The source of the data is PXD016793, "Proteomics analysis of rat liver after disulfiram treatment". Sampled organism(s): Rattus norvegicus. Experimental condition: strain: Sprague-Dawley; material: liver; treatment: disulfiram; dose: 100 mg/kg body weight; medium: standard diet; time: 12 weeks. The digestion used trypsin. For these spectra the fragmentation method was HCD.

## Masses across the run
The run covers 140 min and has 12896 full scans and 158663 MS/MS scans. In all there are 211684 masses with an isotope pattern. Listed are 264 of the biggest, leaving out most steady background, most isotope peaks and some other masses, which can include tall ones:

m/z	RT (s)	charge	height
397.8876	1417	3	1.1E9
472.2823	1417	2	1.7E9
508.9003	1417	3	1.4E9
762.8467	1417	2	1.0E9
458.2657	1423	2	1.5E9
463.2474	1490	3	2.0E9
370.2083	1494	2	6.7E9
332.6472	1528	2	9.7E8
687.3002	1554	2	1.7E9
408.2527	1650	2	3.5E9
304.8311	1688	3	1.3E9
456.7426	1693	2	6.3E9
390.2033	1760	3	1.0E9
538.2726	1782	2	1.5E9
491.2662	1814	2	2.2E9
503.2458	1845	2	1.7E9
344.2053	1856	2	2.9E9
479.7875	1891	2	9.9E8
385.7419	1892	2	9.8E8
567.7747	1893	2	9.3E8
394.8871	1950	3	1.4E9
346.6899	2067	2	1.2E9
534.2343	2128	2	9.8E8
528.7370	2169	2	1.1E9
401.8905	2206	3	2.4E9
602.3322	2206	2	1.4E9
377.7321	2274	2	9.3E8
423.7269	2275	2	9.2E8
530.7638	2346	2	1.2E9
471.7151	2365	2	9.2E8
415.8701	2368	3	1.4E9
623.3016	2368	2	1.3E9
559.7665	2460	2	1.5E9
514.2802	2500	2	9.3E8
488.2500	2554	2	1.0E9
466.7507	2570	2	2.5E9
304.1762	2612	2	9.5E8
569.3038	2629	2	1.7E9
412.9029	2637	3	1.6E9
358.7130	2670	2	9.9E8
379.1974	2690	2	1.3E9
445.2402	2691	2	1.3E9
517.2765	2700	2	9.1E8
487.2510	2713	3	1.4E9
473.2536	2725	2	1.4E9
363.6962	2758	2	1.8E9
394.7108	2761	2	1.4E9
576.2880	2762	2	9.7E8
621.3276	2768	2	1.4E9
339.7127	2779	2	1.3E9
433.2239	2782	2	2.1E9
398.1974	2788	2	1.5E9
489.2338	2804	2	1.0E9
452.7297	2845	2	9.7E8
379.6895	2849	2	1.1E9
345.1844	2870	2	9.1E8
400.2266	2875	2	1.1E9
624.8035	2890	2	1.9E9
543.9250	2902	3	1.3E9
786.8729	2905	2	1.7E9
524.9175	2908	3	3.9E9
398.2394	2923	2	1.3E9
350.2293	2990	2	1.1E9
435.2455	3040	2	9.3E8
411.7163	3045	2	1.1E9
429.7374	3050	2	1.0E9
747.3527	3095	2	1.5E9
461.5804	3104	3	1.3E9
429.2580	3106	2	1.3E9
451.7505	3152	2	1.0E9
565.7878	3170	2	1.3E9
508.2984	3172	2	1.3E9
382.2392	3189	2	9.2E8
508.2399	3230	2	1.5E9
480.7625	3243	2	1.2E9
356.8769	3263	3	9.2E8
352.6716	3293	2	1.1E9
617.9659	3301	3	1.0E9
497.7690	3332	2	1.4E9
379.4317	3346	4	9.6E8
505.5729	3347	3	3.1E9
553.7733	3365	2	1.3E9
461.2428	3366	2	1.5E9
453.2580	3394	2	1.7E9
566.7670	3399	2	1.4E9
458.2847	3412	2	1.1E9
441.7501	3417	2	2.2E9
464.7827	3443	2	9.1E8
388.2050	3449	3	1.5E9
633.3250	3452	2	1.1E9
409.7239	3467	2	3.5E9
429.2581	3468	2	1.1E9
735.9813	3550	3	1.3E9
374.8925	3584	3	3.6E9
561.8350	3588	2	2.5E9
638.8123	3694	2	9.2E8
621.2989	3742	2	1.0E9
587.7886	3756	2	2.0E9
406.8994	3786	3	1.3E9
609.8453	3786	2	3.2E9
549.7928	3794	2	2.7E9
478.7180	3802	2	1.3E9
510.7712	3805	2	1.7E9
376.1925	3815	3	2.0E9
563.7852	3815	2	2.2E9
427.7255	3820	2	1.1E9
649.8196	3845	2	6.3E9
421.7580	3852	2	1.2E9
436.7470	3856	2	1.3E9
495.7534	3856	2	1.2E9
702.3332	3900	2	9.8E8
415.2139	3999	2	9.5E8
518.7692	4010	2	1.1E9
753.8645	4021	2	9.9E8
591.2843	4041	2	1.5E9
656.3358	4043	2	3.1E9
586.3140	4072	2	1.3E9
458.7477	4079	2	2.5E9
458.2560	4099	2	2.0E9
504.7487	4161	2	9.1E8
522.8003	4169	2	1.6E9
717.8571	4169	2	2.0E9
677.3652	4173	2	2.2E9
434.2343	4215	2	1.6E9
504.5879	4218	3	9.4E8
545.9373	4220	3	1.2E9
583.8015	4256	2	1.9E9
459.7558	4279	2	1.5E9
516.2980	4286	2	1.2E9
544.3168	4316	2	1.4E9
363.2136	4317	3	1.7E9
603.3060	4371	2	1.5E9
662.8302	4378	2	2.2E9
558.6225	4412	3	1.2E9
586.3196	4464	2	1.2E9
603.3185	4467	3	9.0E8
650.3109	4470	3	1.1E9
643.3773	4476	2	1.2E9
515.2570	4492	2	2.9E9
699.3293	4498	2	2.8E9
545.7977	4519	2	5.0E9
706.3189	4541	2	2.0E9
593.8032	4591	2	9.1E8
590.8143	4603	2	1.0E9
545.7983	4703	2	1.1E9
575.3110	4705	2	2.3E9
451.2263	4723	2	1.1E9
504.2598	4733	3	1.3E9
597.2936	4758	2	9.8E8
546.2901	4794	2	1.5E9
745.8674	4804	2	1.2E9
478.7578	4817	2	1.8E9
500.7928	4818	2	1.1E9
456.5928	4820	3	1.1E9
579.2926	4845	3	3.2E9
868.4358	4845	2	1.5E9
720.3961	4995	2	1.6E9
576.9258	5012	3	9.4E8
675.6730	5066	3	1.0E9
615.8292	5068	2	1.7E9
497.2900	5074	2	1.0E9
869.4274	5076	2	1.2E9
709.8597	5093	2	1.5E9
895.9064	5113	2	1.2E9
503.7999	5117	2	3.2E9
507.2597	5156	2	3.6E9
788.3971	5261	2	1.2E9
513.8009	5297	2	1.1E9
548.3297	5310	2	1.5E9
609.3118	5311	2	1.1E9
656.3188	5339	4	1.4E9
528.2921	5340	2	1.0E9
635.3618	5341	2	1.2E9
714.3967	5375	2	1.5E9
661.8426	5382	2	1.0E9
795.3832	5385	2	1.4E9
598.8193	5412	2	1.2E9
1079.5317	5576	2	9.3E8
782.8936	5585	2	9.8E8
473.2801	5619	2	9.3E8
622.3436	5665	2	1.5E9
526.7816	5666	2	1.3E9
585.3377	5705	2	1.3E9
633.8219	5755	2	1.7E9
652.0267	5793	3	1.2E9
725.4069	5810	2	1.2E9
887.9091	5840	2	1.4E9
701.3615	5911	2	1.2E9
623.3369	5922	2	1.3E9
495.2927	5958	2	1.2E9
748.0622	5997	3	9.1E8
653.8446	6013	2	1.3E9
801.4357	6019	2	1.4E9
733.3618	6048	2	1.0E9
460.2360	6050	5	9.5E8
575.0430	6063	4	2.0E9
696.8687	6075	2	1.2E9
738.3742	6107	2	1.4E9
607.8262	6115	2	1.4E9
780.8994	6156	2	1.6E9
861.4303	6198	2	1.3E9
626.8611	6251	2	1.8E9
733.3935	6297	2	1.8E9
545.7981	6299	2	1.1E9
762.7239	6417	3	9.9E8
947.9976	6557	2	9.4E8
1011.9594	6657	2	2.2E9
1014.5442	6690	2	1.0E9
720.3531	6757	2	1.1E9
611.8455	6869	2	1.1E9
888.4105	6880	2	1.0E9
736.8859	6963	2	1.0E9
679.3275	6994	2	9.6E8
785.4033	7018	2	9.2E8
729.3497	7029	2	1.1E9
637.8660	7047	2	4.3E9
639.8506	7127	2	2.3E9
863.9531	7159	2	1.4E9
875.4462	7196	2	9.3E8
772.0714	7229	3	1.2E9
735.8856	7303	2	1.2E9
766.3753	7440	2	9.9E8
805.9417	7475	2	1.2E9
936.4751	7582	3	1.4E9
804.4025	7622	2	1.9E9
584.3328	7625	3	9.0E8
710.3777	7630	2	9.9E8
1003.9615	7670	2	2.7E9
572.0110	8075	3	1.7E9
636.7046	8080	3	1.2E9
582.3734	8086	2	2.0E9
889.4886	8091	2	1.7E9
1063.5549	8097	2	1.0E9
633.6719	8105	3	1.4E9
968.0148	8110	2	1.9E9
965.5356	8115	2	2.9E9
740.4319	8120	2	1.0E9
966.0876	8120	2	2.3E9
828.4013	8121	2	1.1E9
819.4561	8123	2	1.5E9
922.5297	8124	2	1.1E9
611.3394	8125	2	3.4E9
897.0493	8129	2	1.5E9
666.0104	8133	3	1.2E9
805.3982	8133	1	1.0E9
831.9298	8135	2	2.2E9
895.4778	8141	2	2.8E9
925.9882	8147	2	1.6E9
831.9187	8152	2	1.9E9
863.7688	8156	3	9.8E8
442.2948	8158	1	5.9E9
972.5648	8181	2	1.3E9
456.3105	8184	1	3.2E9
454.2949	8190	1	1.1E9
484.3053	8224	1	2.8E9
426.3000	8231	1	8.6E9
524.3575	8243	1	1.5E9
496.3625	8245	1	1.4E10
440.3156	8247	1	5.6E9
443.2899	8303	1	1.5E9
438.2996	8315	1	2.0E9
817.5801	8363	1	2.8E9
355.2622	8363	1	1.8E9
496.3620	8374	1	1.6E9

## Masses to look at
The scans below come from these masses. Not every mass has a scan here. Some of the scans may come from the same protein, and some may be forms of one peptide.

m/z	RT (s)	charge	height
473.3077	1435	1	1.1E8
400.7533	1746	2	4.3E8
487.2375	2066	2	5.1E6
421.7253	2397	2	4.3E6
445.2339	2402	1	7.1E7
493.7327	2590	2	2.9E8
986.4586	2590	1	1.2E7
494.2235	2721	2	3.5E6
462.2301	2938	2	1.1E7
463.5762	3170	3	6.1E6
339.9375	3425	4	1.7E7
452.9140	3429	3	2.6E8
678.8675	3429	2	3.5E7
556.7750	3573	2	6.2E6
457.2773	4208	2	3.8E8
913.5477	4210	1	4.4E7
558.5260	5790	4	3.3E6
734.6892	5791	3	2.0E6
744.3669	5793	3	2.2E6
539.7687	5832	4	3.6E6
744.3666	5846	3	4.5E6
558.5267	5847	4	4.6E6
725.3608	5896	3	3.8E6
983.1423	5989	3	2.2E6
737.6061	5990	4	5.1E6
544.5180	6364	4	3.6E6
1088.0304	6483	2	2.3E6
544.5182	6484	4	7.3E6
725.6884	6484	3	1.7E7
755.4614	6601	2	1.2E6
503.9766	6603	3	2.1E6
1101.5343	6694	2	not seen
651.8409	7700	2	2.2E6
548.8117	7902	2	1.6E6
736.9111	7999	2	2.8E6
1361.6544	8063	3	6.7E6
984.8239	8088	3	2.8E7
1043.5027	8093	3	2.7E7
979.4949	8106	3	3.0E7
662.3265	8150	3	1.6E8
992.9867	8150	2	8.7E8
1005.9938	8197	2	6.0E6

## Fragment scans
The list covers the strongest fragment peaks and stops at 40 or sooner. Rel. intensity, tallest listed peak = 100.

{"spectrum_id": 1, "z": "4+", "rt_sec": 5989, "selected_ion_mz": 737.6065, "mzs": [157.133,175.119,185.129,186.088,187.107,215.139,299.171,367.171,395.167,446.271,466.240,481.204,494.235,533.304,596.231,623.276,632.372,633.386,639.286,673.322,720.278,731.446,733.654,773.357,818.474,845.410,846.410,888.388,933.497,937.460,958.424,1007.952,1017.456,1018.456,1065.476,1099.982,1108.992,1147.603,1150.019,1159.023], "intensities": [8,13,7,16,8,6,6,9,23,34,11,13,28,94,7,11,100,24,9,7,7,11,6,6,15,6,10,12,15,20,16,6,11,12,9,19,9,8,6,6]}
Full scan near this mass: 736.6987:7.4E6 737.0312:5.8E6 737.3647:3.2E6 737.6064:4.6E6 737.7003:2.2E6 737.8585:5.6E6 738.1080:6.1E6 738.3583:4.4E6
Best match: LAGEC[+57.0215]GGKN[+0.9840]FHFVHSSADVDSVVSGTLR
Probability correct: 80%
Matched peaks: 632.372 [y6+], 533.304 [y5+], 446.271 [y4+], 1099.982 [b21-H2O++], 958.424 [b18++], 933.497 [y9+], 818.474 [y8+], 175.119 [y1+], 1018.456 [b10-H2O+ M+1], 888.388 [b9+], 731.446 [y7+], 1017.456 [b10-H2O+], 1065.476 [b20++], 1108.992 [b21++], 639.286 [b18+++], 157.133 [a2+], 1147.603 [y11+], 187.107 [int. SV], 185.129 [b2+], 215.139 [int. TL], 1150.019 [b22-NH3++], 773.357 [b8+], 1007.952 [b19++]

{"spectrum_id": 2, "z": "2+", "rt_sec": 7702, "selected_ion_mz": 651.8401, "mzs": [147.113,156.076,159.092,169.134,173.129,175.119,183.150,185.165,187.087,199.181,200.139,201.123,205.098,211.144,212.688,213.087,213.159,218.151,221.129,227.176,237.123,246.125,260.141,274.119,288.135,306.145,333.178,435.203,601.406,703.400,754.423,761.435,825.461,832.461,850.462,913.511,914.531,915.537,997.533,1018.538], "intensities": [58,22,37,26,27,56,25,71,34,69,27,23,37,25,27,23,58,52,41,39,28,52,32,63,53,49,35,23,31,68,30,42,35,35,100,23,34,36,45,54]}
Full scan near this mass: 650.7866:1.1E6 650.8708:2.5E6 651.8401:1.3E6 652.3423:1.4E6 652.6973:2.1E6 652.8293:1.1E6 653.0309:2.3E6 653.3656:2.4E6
Best match: FGTFFSAVIDAK
Probability correct: 99%
Matched peaks: 850.462 [y8+], 703.400 [y7+], 147.113 [y1+], 288.135 [b3-H2O+], 218.151 [y2+], 306.145 [b3+], 997.533 [y9+], 205.098 [b2+], 333.178 [y3+], 832.461 [y8-H2O+], 187.087 [b2-H2O+], 200.139 [y2-H2O+], 201.123 [y2-NH3+], 435.203 [b4-H2O+]

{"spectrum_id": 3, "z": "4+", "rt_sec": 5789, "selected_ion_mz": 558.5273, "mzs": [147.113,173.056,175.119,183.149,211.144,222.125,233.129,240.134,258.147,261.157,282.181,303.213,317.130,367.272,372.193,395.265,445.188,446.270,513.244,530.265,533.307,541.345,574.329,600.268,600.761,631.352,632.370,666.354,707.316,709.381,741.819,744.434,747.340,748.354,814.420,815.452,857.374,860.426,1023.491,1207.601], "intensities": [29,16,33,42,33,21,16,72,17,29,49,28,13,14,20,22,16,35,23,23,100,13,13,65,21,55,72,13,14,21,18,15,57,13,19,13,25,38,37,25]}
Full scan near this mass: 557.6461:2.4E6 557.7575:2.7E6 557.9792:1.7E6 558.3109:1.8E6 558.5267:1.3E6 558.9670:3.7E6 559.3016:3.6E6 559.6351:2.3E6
Best match: NFH[+57.0215]FVHSSADVDSVVSGTLR
Probability correct: 15%
Lower-ranked matches: NFHFVH[+57.0215]SSADVDSVVSGTLR (15%)
Matched peaks (best match): 533.307 [y5+], 632.370 [y6+], 600.268 [b10++], 446.270 [y4+], 175.119 [y1+], 741.819 [b13-H2O++], 258.147 [y5-H2O++], 707.316 [b12++]

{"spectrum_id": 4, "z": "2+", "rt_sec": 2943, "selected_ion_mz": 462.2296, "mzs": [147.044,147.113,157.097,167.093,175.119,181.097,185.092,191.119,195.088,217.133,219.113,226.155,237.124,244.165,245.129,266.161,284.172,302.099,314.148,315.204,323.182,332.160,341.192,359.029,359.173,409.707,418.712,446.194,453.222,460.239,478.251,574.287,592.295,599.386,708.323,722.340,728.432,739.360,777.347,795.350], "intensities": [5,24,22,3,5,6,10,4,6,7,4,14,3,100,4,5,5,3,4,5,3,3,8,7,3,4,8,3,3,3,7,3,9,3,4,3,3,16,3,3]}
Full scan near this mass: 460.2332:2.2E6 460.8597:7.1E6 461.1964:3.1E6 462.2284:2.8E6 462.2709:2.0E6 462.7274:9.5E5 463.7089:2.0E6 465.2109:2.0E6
Best match: SPFNHGHK
Probability correct: 99%
Matched peaks: 147.113 [y1+], 157.097 [a2+], 739.360 [y6+], 185.092 [b2+], 592.295 [y5+], 341.192 [y3+], 418.712 [y7++], 478.251 [y4+], 284.172 [y2+], 266.161 [y2-H2O+], 314.148 [b3-H2O+], 722.340 [y6-NH3+], 453.222 [prec-H2O++], 777.347 [b7+], 460.239 [y4-H2O+], 359.173 [int. PFN], 323.182 [y3-H2O+], 332.160 [b3+]

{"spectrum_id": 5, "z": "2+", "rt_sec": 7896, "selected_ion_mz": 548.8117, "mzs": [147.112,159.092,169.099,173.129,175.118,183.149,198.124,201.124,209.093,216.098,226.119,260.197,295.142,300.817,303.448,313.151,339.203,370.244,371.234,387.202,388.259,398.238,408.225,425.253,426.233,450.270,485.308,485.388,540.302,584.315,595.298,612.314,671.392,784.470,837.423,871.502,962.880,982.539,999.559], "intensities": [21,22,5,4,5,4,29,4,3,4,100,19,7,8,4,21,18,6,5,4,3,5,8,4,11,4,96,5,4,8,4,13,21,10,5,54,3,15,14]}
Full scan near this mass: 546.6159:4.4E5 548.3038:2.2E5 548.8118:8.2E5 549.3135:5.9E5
Best match: PQSLWPQIK
Probability correct: 99%
Matched peaks: 226.119 [b2+], 485.308 [y4+], 871.502 [y7+], 198.124 [a2+], 159.092 [immonium W], 313.151 [b3+], 671.392 [y5+], 147.112 [y1+], 260.197 [y2+], 339.203 [int. PQI], 982.539 [y8-NH3+], 999.559 [y8+], 612.314 [b5+], 426.233 [b4+], 784.470 [y6+], 408.225 [b4-H2O+], 584.315 [a5+], 295.142 [b3-H2O+], 370.244 [y3-H2O+], 837.423 [b7+], 398.238 [a4+], 216.098 [int. QS], 387.202 [int. SLW], 201.124 [int. SL], 540.302 [prec-NH3++], 173.129 [int. SL-CO], 388.259 [y3+], 209.093 [b2-NH3+]

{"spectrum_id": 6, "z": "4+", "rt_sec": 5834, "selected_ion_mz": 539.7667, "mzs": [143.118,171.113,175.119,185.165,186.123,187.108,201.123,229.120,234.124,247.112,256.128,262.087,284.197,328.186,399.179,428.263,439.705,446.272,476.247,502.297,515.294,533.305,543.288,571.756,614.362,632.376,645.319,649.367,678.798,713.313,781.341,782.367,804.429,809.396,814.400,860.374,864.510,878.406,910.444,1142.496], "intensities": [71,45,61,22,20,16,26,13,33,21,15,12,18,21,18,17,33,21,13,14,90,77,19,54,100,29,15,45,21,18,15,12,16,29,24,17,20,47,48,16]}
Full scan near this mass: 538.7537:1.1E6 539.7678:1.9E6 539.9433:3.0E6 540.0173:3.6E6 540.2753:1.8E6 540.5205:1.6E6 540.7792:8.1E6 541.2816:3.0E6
Best match: unassigned

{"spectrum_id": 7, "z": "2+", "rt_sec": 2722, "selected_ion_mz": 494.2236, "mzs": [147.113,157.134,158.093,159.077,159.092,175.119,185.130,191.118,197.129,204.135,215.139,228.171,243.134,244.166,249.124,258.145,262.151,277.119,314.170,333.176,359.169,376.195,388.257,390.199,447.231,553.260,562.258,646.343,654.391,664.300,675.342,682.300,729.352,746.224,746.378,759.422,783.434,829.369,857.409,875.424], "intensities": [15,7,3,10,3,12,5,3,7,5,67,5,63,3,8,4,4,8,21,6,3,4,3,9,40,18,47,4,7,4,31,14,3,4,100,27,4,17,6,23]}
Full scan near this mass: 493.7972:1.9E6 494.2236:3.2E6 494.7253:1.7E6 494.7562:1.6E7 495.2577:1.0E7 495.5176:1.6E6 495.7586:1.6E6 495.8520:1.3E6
Best match: SAFEYGGQ[+0.9840]K
Probability correct: 90%
Matched peaks: 553.260 [y5+], 829.369 [y7+], 147.113 [y1+], 682.300 [y6+], 159.077 [b2+], 390.199 [y4+], 333.176 [y3+], 664.300 [y6-H2O+], 258.145 [y2-H2O+]

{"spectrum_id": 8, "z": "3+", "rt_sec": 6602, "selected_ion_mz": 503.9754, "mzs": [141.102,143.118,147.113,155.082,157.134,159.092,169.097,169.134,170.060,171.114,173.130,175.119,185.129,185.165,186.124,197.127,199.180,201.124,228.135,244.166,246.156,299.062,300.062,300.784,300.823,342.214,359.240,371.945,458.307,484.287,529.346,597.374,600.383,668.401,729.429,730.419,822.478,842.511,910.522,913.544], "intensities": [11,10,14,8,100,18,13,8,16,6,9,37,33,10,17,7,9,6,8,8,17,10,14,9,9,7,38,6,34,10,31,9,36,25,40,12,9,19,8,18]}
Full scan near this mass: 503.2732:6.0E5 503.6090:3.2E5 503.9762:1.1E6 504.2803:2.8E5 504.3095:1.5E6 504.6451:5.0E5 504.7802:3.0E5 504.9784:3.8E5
Best match: ALLNK[+57.0215]AIEAAVLAR
Probability correct: 65%
Lower-ranked matches: [+57.0215]-ALLNKAIEAAVLAR (10%)
Matched peaks (best match): 157.134 [a2+], 729.429 [y7+], 359.240 [y3+], 175.119 [y1+], 600.383 [y6+], 458.307 [y4+], 185.129 [b2+], 529.346 [y5+], 668.401 [b6+], 842.511 [y8+], 913.544 [y9+], 246.156 [y2+], 143.118 [int. AV-CO], 484.287 [int. LNK[+57.0215]A], 597.374 [b5+], 910.522 [b8+], 228.135 [int. LN], 342.214 [y3-NH3+], 171.114 [int. AV]

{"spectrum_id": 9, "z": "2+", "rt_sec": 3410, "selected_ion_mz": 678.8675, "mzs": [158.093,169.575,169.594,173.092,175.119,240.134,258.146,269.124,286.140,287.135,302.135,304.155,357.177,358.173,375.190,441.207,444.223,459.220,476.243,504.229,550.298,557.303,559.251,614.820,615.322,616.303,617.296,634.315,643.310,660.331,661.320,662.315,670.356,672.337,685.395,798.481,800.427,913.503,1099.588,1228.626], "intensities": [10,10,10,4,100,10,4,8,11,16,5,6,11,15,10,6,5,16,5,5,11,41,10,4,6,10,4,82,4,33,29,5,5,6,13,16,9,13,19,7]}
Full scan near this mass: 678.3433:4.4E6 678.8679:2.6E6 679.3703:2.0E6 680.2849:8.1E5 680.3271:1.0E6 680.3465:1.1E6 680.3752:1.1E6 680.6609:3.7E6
Best match: KEWDLKPVADR
Probability correct: 99%
Matched peaks: 175.119 [y1+], 557.303 [y5+], 1099.588 [y9+], 798.481 [y7+], 685.395 [y6+], 913.503 [y8+], 550.298 [y9++], 286.140 [int. VAD], 158.093 [y1-NH3+], 240.134 [b2-H2O+], 559.251 [b4+], 800.427 [b6+], 1228.626 [y10+], 672.337 [b5+], 615.322 [y10++ M+1], 444.223 [b3+], 670.356 [prec-NH3++], 258.146 [b2+], 614.820 [y10++]

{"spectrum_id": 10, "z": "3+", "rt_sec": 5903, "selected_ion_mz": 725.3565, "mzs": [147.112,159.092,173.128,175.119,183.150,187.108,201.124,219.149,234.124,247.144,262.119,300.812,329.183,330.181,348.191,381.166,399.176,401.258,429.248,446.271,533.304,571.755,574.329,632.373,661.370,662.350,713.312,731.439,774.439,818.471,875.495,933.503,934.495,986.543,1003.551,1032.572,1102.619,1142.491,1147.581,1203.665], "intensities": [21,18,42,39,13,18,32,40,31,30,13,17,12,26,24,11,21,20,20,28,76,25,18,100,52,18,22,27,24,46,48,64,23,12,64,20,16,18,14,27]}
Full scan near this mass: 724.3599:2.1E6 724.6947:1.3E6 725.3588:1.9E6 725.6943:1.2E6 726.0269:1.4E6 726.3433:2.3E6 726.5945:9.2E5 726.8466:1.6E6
Best match: NFHFVHSSADVDSVVSGTLR
Probability correct: 99%
Matched peaks: 632.373 [y6+], 533.304 [y5+], 933.503 [y9+], 818.471 [y8+], 219.149 [int. FV-CO], 175.119 [y1+], 234.124 [a2+], 247.144 [int. FV], 446.271 [y4+], 731.439 [y7+], 571.755 [b10++], 713.312 [b13-H2O++], 399.176 [b3+], 429.248 [y4-NH3+], 1032.572 [y10+], 1142.491 [b10+], 187.108 [int. SV], 1147.581 [y11+], 262.119 [b2+], 381.166 [b3-H2O+]

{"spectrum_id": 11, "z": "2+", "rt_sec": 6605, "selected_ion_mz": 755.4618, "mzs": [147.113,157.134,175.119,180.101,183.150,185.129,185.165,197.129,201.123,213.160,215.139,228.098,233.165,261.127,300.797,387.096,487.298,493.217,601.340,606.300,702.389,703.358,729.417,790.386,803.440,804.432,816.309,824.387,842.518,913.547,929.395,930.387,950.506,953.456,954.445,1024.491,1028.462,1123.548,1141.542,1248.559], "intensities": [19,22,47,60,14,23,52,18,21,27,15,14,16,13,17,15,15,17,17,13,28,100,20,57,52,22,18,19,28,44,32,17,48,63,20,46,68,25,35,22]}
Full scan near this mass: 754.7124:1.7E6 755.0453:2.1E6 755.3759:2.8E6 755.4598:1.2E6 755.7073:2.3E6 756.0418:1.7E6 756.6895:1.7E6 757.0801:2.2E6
Best match: ALLNK[+57.0215]AIEAAVLAR
Probability correct: 40%
Matched peaks: 175.119 [y1+], 913.547 [y9+], 842.518 [y8+], 185.129 [b2+], 157.134 [a2+]

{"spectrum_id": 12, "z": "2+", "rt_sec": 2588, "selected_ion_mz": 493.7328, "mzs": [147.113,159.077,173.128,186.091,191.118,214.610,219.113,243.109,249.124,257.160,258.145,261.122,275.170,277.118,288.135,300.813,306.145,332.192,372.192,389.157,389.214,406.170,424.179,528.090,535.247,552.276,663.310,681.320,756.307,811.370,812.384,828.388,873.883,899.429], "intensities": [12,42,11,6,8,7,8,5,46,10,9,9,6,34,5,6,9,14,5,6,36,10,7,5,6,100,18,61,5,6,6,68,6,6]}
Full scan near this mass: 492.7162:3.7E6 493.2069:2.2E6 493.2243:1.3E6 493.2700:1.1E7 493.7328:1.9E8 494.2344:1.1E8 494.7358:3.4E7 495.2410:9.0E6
Compared with scan 7, this peptide measures about 0.98 Da lighter. Shared peaks include scan 7's b2+ and y1+. Moved by the same mass: scan 7's y3+ to 332.192, y4+ to 389.214, y5+ to 552.276, y6+ to 681.320, y7+ to 828.388.
Best match: SAFEYGGQK
Probability correct: 99%
Matched peaks: 552.276 [y5+], 828.388 [y7+], 681.320 [y6+], 249.124 [int. FE-CO], 159.077 [b2+], 389.214 [y4+], 277.118 [int. FE], 663.310 [y6-H2O+], 332.192 [y3+], 147.113 [y1+], 406.170 [int. YGGQ], 257.160 [y2-H2O+], 258.145 [y2-NH3+], 306.145 [b3+], 219.113 [int. AF], 191.118 [int. AF-CO], 535.247 [y5-NH3+], 275.170 [y2+], 899.429 [y8+], 243.109 [int. GGQ], 288.135 [b3-H2O+]

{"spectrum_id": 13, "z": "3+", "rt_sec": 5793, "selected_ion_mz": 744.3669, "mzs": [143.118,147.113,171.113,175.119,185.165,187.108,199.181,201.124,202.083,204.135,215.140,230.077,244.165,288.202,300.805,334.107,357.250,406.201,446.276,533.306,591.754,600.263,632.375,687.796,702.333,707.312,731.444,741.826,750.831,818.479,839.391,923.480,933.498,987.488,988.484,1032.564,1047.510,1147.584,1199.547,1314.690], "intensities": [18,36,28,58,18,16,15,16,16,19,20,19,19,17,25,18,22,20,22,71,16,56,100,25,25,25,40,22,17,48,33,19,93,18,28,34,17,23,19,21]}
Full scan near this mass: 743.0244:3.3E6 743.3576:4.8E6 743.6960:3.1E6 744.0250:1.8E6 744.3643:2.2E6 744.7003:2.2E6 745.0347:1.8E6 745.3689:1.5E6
Best match: NFH[+57.0215]FVHSSADVDSVVSGTLR
Probability correct: 45%
Lower-ranked matches: [+57.0215]-NFHFVHSSADVDSVVSGTLR (20%)
Matched peaks (best match): 632.375 [y6+], 933.498 [y9+], 533.306 [y5+], 175.119 [y1+], 600.263 [b10++], 818.479 [y8+], 731.444 [y7+], 1032.564 [y10+], 839.391 [b6+], 707.312 [b12++], 702.333 [b5+], 1147.584 [y11+], 741.826 [b13-H2O++], 446.276 [y4+], 215.140 [int. TL], 750.831 [b13++], 288.202 [y2+], 591.754 [b10-NH3++], 187.108 [int. SV]

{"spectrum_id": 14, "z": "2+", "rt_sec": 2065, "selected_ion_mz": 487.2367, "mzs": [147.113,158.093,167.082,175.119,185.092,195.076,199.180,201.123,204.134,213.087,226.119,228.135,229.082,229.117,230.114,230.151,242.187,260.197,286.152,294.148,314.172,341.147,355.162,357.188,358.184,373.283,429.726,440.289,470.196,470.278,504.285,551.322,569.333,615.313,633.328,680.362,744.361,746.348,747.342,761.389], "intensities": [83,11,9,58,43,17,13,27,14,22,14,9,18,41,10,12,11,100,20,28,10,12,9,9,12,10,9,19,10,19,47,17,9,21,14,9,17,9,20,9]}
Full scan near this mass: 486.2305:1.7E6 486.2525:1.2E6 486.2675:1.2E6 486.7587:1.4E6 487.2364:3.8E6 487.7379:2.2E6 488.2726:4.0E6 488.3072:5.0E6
Best match: DPQEPIM[+15.9949]K
Probability correct: 99%
Matched peaks: 147.113 [y1+], 504.285 [y4+], 185.092 [a2+], 294.148 [y2+], 213.087 [b2+], 615.313 [y5-H2O+], 440.289 [y4-CH4SO+], 744.361 [y6-NH3+], 195.076 [b2-H2O+], 633.328 [y5+], 341.147 [b3+], 230.151 [y2-CH4SO+], 470.196 [b4+], 355.162 [int. PQE], 429.726 [y7++], 761.389 [y6+], 569.333 [y5-CH4SO+]

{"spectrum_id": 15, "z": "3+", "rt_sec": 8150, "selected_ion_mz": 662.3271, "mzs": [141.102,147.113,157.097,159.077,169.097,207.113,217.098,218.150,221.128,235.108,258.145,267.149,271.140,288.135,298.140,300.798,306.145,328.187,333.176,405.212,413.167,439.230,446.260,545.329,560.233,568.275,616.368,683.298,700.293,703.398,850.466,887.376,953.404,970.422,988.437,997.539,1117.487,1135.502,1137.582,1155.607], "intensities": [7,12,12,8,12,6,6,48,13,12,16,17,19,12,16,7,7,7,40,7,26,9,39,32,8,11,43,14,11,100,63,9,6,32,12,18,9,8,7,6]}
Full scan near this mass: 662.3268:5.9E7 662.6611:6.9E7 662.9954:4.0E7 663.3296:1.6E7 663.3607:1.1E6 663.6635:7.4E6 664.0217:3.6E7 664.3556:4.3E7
Relative to scan 2, this peptide measures about 682.29 Da heavier. Recurring here: scan 2's y1+, y2+, y3+, y7+, y8+ and y9+. Moved by the same mass: that scan's b3+ to 988.437 (b10+ here).
Best match: VGNPAEDFGTFFSAVIDAK
Probability correct: 99%
Matched peaks: 703.398 [y7+], 850.466 [y8+], 218.150 [y2+], 616.368 [y6+], 333.176 [y3+], 446.260 [y4+], 970.422 [b10-H2O+], 545.329 [y5+], 413.167 [int. PAED], 271.140 [b3+], 997.539 [y9+], 298.140 [int. PAE], 258.145 [int. SAV], 683.298 [b7+], 988.437 [b10+], 288.135 [int. FGT-H2O], 235.108 [int. FS], 157.097 [b2+], 147.113 [y1+], 169.097 [int. PA], 568.275 [b6+], 1117.487 [b11-H2O+], 439.230 [b5+], 1135.502 [b11+], 159.077 [int. GT], 560.233 [int. PAEDF], 328.187 [int. VID], 405.212 [int. FSAV], 306.145 [int. FGT], 141.102 [int. PA-CO], 207.113 [int. FS-CO], 1155.607 [y11+], 217.098 [int. FS-H2O]

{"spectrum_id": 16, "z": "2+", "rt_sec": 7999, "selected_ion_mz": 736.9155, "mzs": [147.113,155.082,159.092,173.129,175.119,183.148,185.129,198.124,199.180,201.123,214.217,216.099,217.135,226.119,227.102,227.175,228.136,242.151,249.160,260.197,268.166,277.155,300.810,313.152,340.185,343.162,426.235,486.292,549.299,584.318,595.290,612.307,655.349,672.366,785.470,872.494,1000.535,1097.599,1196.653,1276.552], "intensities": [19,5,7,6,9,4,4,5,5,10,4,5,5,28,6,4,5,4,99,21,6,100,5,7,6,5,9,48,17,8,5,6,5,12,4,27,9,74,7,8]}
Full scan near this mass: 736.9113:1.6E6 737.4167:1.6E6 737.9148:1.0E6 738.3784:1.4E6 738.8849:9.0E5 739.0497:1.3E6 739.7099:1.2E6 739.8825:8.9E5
Best match: LYVPQSLWPQ[+0.9840]IK
Probability correct: 98%
Matched peaks: 277.155 [b2+], 249.160 [a2+], 1097.599 [y9+], 486.292 [y4+], 226.119 [int. PQ], 872.494 [y7+], 260.197 [y2+], 147.113 [y1+], 549.299 [y9++], 672.366 [y5+], 201.123 [int. SL], 426.235 [int. PQSL], 1000.535 [y8+], 584.318 [b5-NH3+], 159.092 [immonium W], 313.152 [int. PQS], 1196.653 [y10+], 227.102 [int. PQ[+0.9840]], 340.185 [int. PQ[+0.9840]I], 173.129 [int. SL-CO], 198.124 [int. PQ-CO], 655.349 [y5-NH3+], 216.099 [int. QS], 785.470 [y6+]

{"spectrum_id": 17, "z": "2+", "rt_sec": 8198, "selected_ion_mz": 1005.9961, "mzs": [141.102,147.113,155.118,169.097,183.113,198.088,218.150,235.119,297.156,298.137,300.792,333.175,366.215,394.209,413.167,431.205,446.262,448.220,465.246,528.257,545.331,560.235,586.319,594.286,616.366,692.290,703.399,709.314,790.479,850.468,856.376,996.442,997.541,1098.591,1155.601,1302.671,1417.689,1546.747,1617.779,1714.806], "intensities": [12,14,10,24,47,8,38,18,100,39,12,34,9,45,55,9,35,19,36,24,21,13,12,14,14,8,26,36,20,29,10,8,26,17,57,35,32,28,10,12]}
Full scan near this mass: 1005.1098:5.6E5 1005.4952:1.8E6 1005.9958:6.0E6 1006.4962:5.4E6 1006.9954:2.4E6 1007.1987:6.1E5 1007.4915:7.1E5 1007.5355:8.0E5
Against scan 15, this peptide measures about 26.02 Da heavier. Recurring here: that scan's y3+, y4+, y5+, y6+, y7+, y8+, y9+ and y11+. Moved by the same mass: that scan's b2+ to 183.113, b3+ to 297.156, b5+ to 465.246, b6+ to 594.286, b7+ to 709.314.
Best match: [+26.0157]-VGNPAEDFGTFFSAVIDAK
Probability correct: 90%
Matched peaks: 297.156 [b3+], 1155.601 [y11+], 413.167 [int. PAED], 183.113 [b2+], 394.209 [b4+], 298.137 [int. PAE], 218.150 [y2+], 465.246 [b5+], 709.314 [b7+], 446.262 [y4+], 1302.671 [y12+], 333.175 [y3+], 1417.689 [y13+], 850.468 [y8+], 1546.747 [y14+], 997.541 [y9+], 703.399 [y7+], 169.097 [int. PA], 545.331 [y5+], 448.220 [b5-NH3+], 1098.591 [y10+], 616.366 [y6+], 594.286 [b6+], 147.113 [y1+], 560.235 [int. PAEDF], 141.102 [int. PA-CO], 155.118 [a2+], 856.376 [b8+], 1617.779 [y15+], 366.215 [a4+], 996.442 [b10-H2O+], 692.290 [b7-NH3+]

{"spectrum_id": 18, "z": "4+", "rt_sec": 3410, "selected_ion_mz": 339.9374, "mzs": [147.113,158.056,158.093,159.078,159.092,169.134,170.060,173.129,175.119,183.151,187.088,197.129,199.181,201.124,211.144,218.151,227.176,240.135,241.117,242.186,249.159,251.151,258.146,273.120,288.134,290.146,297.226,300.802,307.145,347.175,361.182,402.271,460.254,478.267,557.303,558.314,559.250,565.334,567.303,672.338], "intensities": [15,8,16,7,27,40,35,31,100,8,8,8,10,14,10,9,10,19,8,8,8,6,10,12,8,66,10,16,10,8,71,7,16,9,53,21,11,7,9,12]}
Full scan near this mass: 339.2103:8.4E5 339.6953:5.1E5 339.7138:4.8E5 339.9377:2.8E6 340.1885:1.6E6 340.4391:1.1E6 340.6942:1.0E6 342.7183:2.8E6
Same neutral mass as scan 9, at another charge and at about the same time. Recurring here: scan 9's b2+, b4+, b5+, y1+ and y5+.
Best match: KEWDLKPVADR
Probability correct: 99%
Matched peaks: 175.119 [y1+], 361.182 [y3+], 290.146 [y2+], 557.303 [y5+], 169.134 [int. PV-CO], 159.092 [immonium W], 240.135 [b2-H2O+], 158.093 [y1-NH3+], 460.254 [y4+], 273.120 [y2-NH3+], 672.338 [b5+], 559.250 [b4+], 258.146 [b2+], 197.129 [int. PV], 241.117 [b2-NH3+], 242.186 [int. LK]

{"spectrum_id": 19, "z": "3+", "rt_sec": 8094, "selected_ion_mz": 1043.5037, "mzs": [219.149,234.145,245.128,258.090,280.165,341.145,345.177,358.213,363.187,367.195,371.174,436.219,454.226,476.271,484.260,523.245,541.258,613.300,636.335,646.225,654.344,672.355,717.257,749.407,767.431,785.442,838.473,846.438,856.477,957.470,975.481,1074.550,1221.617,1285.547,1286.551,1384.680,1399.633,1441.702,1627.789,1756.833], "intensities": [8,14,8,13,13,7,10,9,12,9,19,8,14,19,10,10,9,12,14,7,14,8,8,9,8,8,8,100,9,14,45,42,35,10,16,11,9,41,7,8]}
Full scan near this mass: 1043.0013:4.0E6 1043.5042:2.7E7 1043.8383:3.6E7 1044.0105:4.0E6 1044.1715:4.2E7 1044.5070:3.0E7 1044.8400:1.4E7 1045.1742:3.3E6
Best match: SSPSLSILAGGQC[+57.0215]NESVGYFVEPC[+57.0215]IIESK
Probability correct: 99%
Matched peaks: 846.438 [y7+], 975.481 [y8+], 1074.550 [y9+], 1441.702 [y12+], 1221.617 [y10+], 476.271 [y4+], 371.174 [int. PC[+57.0215]I], 234.145 [y2+], 957.470 [y8-H2O+], 654.344 [b7-H2O+], 454.226 [b5-H2O+], 258.090 [int. PC[+57.0215]], 613.300 [int. PC[+57.0215]IIE], 363.187 [y3+], 1384.680 [y11+], 484.260 [int. PC[+57.0215]II], 345.177 [y3-H2O+], 856.477 [b9+], 541.258 [b6-H2O+], 767.431 [b8-H2O+], 672.355 [b7+], 1756.833 [y15+], 838.473 [b9-H2O+], 785.442 [b8+], 341.145 [b4-H2O+], 1627.789 [y14+]

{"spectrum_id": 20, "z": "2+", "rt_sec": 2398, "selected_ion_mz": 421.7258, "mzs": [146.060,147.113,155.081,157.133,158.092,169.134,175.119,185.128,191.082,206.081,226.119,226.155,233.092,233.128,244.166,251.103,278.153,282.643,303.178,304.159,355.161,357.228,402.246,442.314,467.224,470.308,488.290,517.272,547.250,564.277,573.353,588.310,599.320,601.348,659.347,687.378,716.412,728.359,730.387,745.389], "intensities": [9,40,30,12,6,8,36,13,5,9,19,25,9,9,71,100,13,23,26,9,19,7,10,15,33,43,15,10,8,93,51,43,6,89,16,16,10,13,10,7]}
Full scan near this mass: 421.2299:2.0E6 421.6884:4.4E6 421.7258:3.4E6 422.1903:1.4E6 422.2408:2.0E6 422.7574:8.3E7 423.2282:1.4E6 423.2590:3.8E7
Best match: PQEPIMK
Probability correct: 75%
Matched peaks: 147.113 [y1+], 355.161 [b3+], 226.119 [b2+], 488.290 [y4+], 728.359 [y6-NH3+], 278.153 [y2+], 745.389 [y6+], 599.320 [y5-H2O+]

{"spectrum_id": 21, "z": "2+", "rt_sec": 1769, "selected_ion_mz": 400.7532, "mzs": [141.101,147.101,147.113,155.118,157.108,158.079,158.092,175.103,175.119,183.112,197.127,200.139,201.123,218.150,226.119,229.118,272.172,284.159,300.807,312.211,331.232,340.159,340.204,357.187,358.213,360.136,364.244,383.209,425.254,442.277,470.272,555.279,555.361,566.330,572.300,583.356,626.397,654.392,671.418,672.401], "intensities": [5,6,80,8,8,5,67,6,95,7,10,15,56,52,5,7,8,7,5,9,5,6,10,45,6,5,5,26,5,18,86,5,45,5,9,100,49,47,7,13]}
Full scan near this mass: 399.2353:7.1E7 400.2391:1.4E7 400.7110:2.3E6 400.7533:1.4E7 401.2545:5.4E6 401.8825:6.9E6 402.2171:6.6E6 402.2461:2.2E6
Best match: RAEILAK
Probability correct: 45%
Matched peaks: 583.356 [b5+], 470.272 [b4+], 147.113 [y1+], 201.123 [y2-NH3+], 218.150 [y2+], 626.397 [a6+], 654.392 [b6+], 555.361 [a5+], 357.187 [b3+], 442.277 [a4+], 200.139 [y2-H2O+], 340.159 [b3-NH3+], 331.232 [y3+], 566.330 [b5-NH3+]

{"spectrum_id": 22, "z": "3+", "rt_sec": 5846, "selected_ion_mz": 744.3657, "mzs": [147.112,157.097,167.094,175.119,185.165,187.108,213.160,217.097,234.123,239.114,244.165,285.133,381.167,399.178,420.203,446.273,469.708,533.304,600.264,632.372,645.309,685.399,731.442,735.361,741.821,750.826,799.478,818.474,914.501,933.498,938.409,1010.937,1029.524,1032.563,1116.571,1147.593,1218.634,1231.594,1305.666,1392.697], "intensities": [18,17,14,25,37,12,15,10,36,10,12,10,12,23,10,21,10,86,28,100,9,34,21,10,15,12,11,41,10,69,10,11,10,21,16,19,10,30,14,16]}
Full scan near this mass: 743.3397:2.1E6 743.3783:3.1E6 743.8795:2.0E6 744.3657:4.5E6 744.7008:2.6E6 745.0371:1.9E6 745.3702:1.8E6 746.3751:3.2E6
Relative to scan 10, the neutral mass is about 57.03 Da heavier. Shared peaks include that scan's y4+, y5+, y6+, y7+, y8+, y9+, y10+ and y11+. Moved by the same mass, divided by the ion's charge: scan 10's b10++ to 600.264.
Best match: NFHFVH[+57.0215]SSADVDSVVSGTLR
Probability correct: 90%
Matched peaks: 632.372 [y6+], 533.304 [y5+], 933.498 [y9+], 818.474 [y8+], 234.123 [a2+], 600.264 [b10++], 175.119 [y1+], 399.178 [b3+], 446.273 [y4+], 1032.563 [y10+], 731.442 [y7+], 1147.593 [y11+], 1392.697 [y14+], 741.821 [b13-H2O++], 1305.666 [y13+], 381.167 [b3-H2O+], 187.108 [int. SV], 750.826 [b13++], 285.133 [int. FH], 420.203 [b6++], 1218.634 [y12+], 645.309 [b5+]

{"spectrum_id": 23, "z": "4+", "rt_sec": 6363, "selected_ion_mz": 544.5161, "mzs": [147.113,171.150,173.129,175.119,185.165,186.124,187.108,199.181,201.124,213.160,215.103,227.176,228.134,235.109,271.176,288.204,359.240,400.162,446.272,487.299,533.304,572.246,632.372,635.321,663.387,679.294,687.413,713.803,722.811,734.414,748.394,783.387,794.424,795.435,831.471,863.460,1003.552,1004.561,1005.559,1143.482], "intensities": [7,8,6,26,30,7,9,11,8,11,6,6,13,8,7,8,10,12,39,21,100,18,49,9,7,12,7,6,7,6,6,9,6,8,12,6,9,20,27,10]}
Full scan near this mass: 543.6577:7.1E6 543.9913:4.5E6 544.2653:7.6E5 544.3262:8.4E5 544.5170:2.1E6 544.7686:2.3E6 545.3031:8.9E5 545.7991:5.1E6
Compared with scan 10, this peptide measures about 0.99 Da heavier. The peaks in common include scan 10's y1+, y4+, y5+ and y6+. Shifted by that mass, divided by the ion's charge: that scan's b3+ to 400.162, b10+ to 1143.482, b10++ to 572.246.
Best match: N[+0.9840]FHFVHSSADVDSVVSGTLR
Probability correct: 85%
Matched peaks: 533.304 [y5+], 632.372 [y6+], 446.272 [y4+], 175.119 [y1+], 572.246 [b10++], 400.162 [b3+], 679.294 [b12++], 1143.482 [b10+], 187.108 [int. SV], 235.109 [a2+], 288.204 [y2+], 271.176 [y2-NH3+], 722.811 [b13++], 186.124 [y3-H2O++], 713.803 [b13-H2O++], 215.103 [int. DV]

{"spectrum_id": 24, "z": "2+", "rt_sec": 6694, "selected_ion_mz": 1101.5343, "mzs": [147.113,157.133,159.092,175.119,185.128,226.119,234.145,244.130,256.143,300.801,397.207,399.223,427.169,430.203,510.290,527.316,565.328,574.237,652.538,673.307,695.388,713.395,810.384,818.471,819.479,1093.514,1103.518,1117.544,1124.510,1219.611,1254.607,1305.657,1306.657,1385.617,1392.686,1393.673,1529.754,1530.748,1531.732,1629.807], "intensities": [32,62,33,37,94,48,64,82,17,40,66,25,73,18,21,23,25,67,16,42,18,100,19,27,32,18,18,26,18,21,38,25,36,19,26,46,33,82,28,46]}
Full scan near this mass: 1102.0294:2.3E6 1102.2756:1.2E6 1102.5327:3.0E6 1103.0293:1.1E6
Best match: [+27.9949]-NFHFVHSSADVDSVVSGTLR
Probability correct: 40%
Matched peaks: 244.130 [int. VSG], 427.169 [b3+], 574.237 [b4+], 226.119 [int. VSG-H2O], 673.307 [b5+], 175.119 [y1+], 1306.657 [y13+ M+1], 1529.754 [y15+], 818.471 [y8+], 1392.686 [y14+], 1305.657 [y13+], 810.384 [b6+]

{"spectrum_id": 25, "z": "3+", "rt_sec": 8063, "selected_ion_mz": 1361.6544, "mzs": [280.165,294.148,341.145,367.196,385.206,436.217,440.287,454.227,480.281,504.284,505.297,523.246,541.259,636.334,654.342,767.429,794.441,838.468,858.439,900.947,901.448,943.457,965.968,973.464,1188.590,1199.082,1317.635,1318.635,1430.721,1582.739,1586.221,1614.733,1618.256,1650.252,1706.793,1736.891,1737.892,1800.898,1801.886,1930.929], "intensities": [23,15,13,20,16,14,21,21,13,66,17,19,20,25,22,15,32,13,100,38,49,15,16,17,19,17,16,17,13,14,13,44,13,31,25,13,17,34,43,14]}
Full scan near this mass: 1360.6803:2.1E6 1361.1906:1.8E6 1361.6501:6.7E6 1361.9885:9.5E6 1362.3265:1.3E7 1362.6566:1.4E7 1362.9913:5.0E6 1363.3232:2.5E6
Compared with scan 19, this peptide measures about 954.45 Da heavier. Shifted by that mass: scan 19's y2+ to 1188.590 (y10+ here), y3+ to 1317.635 (y11+ here), y4+ to 1430.721 (y12+ here), y7+ to 1800.898 (y15+ here).
Best match: SSPSLSILAGGQC[+57.0215]NESVGYFVEPC[+57.0215]IIESKDPQEPIM[+15.9949]K
Probability correct: 60%
Matched peaks: 858.439 [y7+], 504.284 [y4+], 901.448 [y15++ M+1], 1801.886 [y15+ M+1], 900.947 [y15++], 1800.898 [y15+], 794.441 [y7-CH4SO+], 654.342 [b7-H2O+], 454.227 [b5-H2O+], 440.287 [y4-CH4SO+], 541.259 [b6-H2O+], 1188.590 [y10+], 1318.635 [y11+ M+1], 973.464 [y8+], 1737.892 [y15-CH4SO+ M+1], 1317.635 [y11+], 385.206 [int. SPSL], 767.429 [b8-H2O+], 294.148 [y2+], 1736.891 [y15-CH4SO+], 341.145 [b4-H2O+], 838.468 [b9-H2O+], 1430.721 [y12+]

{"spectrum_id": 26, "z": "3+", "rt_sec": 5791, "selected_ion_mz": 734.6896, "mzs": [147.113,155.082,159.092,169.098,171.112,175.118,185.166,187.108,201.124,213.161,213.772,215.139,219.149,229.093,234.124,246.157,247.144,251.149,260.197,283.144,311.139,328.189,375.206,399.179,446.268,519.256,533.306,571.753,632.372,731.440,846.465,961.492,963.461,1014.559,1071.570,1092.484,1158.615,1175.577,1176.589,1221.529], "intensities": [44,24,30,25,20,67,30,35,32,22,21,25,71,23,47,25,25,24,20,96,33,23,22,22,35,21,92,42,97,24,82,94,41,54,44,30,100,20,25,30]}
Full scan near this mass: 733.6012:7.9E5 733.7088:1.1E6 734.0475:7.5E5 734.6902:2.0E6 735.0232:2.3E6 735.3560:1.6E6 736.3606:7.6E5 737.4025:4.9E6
Compared with scan 10, the neutral mass is about 28.00 Da heavier. Shared peaks include scan 10's b3+, b10++, y1+, y4+, y5+, y6+ and y7+. Moved by the same mass: that scan's y8+ to 846.465, y9+ to 961.492.
Best match: NFHFVHSSADVDS[+27.9949]VVSGTLR
Probability correct: 90%
Matched peaks: 632.372 [y6+], 961.492 [y9+], 533.306 [y5+], 846.465 [y8+], 175.118 [y1+], 234.124 [a2+], 571.753 [b10++], 446.268 [y4+], 731.440 [y7+], 399.179 [b3+]

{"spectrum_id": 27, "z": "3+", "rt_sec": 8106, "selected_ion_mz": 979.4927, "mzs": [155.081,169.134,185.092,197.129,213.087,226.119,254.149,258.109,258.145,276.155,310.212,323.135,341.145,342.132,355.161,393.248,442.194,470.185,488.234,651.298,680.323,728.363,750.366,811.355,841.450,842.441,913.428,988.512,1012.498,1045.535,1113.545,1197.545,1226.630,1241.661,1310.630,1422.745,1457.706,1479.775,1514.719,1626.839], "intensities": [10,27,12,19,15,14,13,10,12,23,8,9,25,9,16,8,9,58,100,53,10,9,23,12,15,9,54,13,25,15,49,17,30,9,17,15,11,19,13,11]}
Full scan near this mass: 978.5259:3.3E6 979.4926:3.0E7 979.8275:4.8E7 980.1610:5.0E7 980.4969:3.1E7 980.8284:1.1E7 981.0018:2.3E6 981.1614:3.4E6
Against scan 14, this peptide measures about 1963.00 Da heavier. Shared peaks include scan 14's b2+, b3+ and b4+.
Best match: DPQEPIMKEEIFGPVLTVYVYPDEK
Probability correct: 99%
Matched peaks: 488.234 [y4+], 470.185 [b4+], 913.428 [y7+], 651.298 [y5+], 1113.545 [y9+], 1226.630 [y10+], 169.134 [int. PV-CO], 1012.498 [y8+], 341.145 [b3+], 750.366 [y6+], 276.155 [y2+], 197.129 [int. PV], 1479.775 [y13+], 1197.545 [b10+], 1310.630 [b11+], 355.161 [int. PQE], 1422.745 [y12+], 213.087 [b2+], 226.119 [int. PQ], 1514.719 [b13+], 254.149 [int. GPV], 258.145 [y2-H2O+], 185.092 [a2+], 1457.706 [b12+], 1626.839 [y14+], 155.081 [int. GP], 258.109 [int. QE], 680.323 [b6+], 342.132 [int. PDE], 442.194 [a4+], 323.135 [b3-H2O+], 728.363 [int. PIMKEE], 310.212 [int. PVL]

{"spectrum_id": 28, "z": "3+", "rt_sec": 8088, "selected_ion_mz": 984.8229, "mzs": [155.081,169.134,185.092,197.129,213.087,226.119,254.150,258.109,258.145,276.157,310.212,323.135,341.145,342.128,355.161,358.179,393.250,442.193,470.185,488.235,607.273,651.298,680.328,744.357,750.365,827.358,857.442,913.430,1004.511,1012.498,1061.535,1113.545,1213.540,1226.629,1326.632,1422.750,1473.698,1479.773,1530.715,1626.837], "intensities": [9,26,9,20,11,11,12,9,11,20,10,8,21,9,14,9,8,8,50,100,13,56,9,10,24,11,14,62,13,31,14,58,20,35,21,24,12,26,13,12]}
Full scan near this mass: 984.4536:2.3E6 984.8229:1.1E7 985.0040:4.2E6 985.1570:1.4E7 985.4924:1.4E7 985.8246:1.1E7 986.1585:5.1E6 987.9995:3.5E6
Relative to scan 27, this peptide measures about 15.99 Da heavier. The peaks in common include scan 27's y6+, y7+, y8+, y9+, y10+, y12+, y13+ and y14+. Shifted by that mass: scan 27's b10+ to 1213.540, b11+ to 1326.632, b12+ to 1473.698, b13+ to 1530.715.
Best match: DPQEPIM[+15.9949]KEEIFGPVLTVYVYPDEK
Probability correct: 99%
Matched peaks: 488.235 [y4+], 913.430 [y7+], 1113.545 [y9+], 651.298 [y5+], 470.185 [b4+], 1226.629 [y10+], 1012.498 [y8+], 169.134 [int. PV-CO], 1479.773 [y13+], 750.365 [y6+], 1422.750 [y12+], 1326.632 [b11+], 341.145 [b3+], 276.157 [y2+], 1213.540 [b10+], 197.129 [int. PV], 355.161 [int. PQE], 1530.715 [b13+], 607.273 [b10++], 1473.698 [b12+], 254.150 [int. GPV], 1626.837 [y14+], 827.358 [b7+], 258.145 [y2-H2O+], 226.119 [int. PQ], 213.087 [b2+], 744.357 [int. PIM[+15.9949]KEE], 310.212 [int. PVL], 680.328 [b6+], 185.092 [a2+], 358.179 [int. PIM[+15.9949]], 155.081 [int. GP], 258.109 [int. QE], 342.128 [int. PDE], 442.193 [a4+], 323.135 [b3-H2O+]

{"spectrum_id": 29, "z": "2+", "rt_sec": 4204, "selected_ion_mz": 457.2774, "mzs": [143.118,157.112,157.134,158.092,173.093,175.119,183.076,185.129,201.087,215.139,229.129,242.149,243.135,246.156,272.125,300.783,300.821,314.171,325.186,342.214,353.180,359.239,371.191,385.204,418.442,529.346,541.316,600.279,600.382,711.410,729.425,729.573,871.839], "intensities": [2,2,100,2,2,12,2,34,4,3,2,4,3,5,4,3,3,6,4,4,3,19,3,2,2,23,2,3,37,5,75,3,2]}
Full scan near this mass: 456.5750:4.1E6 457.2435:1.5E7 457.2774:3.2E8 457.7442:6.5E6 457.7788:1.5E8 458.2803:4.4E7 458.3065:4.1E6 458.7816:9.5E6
Best match: AIEAAVLAR
Probability correct: 99%
Matched peaks: 157.134 [a2+], 729.425 [y7+], 600.382 [y6+], 185.129 [b2+], 529.346 [y5+], 359.239 [y3+], 175.119 [y1+], 314.171 [b3+], 711.410 [y7-H2O+], 246.156 [y2+], 342.214 [y3-NH3+], 272.125 [int. EAA], 201.087 [int. EA], 242.149 [int. AAV], 371.191 [int. EAAV], 215.139 [int. IE-CO], 243.135 [int. IE], 385.204 [b4+], 158.092 [y1-NH3+], 173.093 [int. EA-CO], 229.129 [y2-NH3+], 183.076 [int. EA-H2O]

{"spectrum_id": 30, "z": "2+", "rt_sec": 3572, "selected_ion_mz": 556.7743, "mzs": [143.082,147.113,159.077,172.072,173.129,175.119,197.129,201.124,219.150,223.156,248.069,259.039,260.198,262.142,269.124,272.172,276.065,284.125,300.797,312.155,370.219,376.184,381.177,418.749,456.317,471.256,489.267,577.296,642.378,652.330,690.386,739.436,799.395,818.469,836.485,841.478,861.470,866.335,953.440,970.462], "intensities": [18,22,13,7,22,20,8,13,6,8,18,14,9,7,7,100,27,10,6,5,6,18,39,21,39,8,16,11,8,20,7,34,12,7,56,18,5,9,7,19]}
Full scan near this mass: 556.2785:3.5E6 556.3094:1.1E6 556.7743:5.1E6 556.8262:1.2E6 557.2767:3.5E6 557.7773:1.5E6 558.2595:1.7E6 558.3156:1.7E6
Best match: AAGNFYINDK
Probability correct: 99%
Matched peaks: 147.113 [y1+], 652.330 [y5+], 970.462 [y8+], 376.184 [y3+], 143.082 [b2+], 489.267 [y4+], 799.395 [y6+], 471.256 [y4-H2O+], 262.142 [y2+], 953.440 [y8-NH3+]

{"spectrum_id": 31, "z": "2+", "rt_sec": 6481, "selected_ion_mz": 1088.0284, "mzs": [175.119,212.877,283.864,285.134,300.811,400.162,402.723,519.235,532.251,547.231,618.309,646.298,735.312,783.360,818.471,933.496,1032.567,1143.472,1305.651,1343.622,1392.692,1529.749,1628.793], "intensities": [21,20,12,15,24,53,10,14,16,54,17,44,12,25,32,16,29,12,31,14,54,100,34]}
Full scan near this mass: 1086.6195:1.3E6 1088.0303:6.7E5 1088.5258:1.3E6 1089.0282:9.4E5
Same neutral mass as scan 23, at another charge, but 2 min later. Recurring here: scan 23's b3+, b10+ and y1+.
Best match: N[+0.9840]FHFVHSSADVDSVVSGTLR
Probability correct: 85%
Matched peaks: 1529.749 [y15+], 547.231 [b4+], 1392.692 [y14+], 400.162 [b3+], 646.298 [b5+], 1628.793 [y16+], 818.471 [y8+], 1305.651 [y13+], 1032.567 [y10+], 783.360 [b6+], 175.119 [y1+], 933.496 [y9+], 285.134 [int. FH], 519.235 [a4+], 1143.472 [b10+]

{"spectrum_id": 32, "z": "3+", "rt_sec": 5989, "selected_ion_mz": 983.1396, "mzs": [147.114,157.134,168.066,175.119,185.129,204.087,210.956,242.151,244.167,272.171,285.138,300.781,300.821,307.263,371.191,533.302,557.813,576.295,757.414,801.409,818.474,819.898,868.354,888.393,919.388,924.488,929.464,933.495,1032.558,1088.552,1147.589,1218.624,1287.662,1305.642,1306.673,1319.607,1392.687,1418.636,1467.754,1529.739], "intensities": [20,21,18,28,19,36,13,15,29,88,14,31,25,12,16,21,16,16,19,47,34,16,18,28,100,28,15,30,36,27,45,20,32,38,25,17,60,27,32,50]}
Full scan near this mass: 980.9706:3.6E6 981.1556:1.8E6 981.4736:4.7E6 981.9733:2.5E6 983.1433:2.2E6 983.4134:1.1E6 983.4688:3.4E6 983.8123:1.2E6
Relative to scan 31, the neutral mass is about 772.35 Da heavier. Shared peaks include that scan's y1+, y8+, y9+, y10+, y13+, y14+ and y15+. Moved by the same mass: scan 31's b4+ to 1319.607 (b12+ here), b5+ to 1418.636 (b13+ here).
Best match: LAGEC[+57.0215]GGKN[+0.9840]FHFVHSSADVDSVVSGTLR
Probability correct: 85%
Matched peaks: 1392.687 [y14+], 1529.739 [y15+], 1147.589 [y11+], 1305.642 [y13+], 1032.558 [y10+], 818.474 [y8+], 1287.662 [y13-H2O+], 933.495 [y9+], 888.393 [b9+], 175.119 [y1+], 1418.636 [b13+], 157.134 [a2+], 533.302 [y5+], 1218.624 [y12+], 185.129 [b2+], 1319.607 [b12+], 371.191 [b4+], 242.151 [b3+]

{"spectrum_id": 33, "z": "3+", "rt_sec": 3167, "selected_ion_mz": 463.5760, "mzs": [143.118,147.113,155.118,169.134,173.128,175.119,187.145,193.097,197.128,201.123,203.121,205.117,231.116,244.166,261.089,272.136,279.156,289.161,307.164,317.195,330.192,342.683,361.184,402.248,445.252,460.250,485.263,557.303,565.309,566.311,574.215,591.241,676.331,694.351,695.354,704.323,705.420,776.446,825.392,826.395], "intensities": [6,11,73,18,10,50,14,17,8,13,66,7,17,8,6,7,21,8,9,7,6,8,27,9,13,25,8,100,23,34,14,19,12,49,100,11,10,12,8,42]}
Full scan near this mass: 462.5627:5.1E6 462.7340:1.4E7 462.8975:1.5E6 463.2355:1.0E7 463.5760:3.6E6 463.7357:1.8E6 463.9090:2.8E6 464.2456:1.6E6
Compared with scan 18, the neutral mass is about 31.99 Da heavier. The peaks in common include scan 18's y1+, y3+, y4+ and y5+. Shifted by that mass: scan 18's b4+ to 591.241, b5+ to 704.323.
Best match: KEW[+31.9898]DLKPVADR
Probability correct: 85%
Matched peaks: 557.303 [y5+], 175.119 [y1+], 361.184 [y3+], 460.250 [y4+], 279.156 [y5++], 591.241 [b4+], 574.215 [b4-NH3+], 676.331 [a5+], 704.323 [b5+], 272.136 [y2-H2O+]

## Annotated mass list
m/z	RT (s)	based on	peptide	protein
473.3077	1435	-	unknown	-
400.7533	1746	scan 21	RAEILAK (only a guess)	Aldh4a1, if the peptide is right
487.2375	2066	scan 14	DPQEPIM[+15.9949]K	Aldh4a1
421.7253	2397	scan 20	PQEPIMK (uncertain)	Aldh4a1, if the peptide is right
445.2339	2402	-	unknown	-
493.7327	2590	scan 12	SAFEYGGQK	Aldh4a1
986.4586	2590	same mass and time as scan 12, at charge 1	SAFEYGGQK	Aldh4a1
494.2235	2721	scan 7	SAFEYGGQ[+0.9840]K	Aldh4a1
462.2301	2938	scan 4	SPFNHGHK	Aldh4a1
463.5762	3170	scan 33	KEW[+31.9898]DLKPVADR	Aldh4a1
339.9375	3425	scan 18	KEWDLKPVADR	Aldh4a1
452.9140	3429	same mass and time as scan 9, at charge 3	KEWDLKPVADR	Aldh4a1
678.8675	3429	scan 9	KEWDLKPVADR	Aldh4a1
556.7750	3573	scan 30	AAGNFYINDK	Aldh4a1
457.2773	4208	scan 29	AIEAAVLAR	Aldh4a1
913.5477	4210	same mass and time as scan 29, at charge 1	AIEAAVLAR	Aldh4a1
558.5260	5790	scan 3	NFH[+57.0215]FVHSSADVDSVVSGTLR (only a guess)	Aldh4a1, if the peptide is right
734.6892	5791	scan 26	NFHFVHSSADVDS[+27.9949]VVSGTLR	Aldh4a1
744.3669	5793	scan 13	NFH[+57.0215]FVHSSADVDSVVSGTLR (only a guess)	Aldh4a1, if the peptide is right
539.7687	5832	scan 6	unknown	-
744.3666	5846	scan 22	NFHFVH[+57.0215]SSADVDSVVSGTLR	Aldh4a1
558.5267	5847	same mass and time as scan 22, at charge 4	NFHFVH[+57.0215]SSADVDSVVSGTLR	Aldh4a1
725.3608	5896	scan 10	NFHFVHSSADVDSVVSGTLR	Aldh4a1
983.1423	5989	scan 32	LAGEC[+57.0215]GGKN[+0.9840]FHFVHSSADVDSVVSGTLR	Aldh4a1
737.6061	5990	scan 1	LAGEC[+57.0215]GGKN[+0.9840]FHFVHSSADVDSVVSGTLR (uncertain)	Aldh4a1, if the peptide is right
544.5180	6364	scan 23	N[+0.9840]FHFVHSSADVDSVVSGTLR	Aldh4a1
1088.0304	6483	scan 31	N[+0.9840]FHFVHSSADVDSVVSGTLR	Aldh4a1
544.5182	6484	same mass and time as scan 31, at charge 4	N[+0.9840]FHFVHSSADVDSVVSGTLR	Aldh4a1
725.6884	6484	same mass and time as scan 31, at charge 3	N[+0.9840]FHFVHSSADVDSVVSGTLR	Aldh4a1
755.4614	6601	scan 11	ALLNK[+57.0215]AIEAAVLAR (only a guess)	Aldh4a1, if the peptide is right
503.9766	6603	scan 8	ALLNK[+57.0215]AIEAAVLAR (uncertain)	Aldh4a1, if the peptide is right
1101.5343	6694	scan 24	[+27.9949]-NFHFVHSSADVDSVVSGTLR (only a guess)	Aldh4a1, if the peptide is right
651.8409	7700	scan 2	FGTFFSAVIDAK	Aldh4a1
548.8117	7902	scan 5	PQSLWPQIK	Aldh4a1
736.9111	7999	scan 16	LYVPQSLWPQ[+0.9840]IK	Aldh4a1
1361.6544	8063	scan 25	SSPSLSILAGGQC[+57.0215]NESVGYFVEPC[+57.0215]IIESKDPQEPIM[+15.9949]K (uncertain)	Aldh4a1, if the peptide is right
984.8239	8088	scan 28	DPQEPIM[+15.9949]KEEIFGPVLTVYVYPDEK	Aldh4a1
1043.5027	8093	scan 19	SSPSLSILAGGQC[+57.0215]NESVGYFVEPC[+57.0215]IIESK	Aldh4a1
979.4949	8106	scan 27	DPQEPIMKEEIFGPVLTVYVYPDEK	Aldh4a1
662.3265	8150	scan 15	VGNPAEDFGTFFSAVIDAK	Aldh4a1
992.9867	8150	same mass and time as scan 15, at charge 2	VGNPAEDFGTFFSAVIDAK	Aldh4a1
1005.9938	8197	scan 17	[+26.0157]-VGNPAEDFGTFFSAVIDAK	Aldh4a1

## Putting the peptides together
- Scans 2, 4, 5, 7, 9, 10, 12, 14, 15, 16, 17, 18, 19, 22, 23, 26, 27, 28, 29, 30, 31, 32 and 33: 14 peptides of Delta-1-pyrroline-5-carboxylate dehydrogenase, mitochondrial (Aldh4a1, P0C2X9). These scans cover residues 82-89, 104-123, 310-346, 353-364, 376-394, 408-461 and 499-508 of its 563 residues. Scans 1, 3, 8, 11, 13, 20, 21, 24 and 25 may belong here too.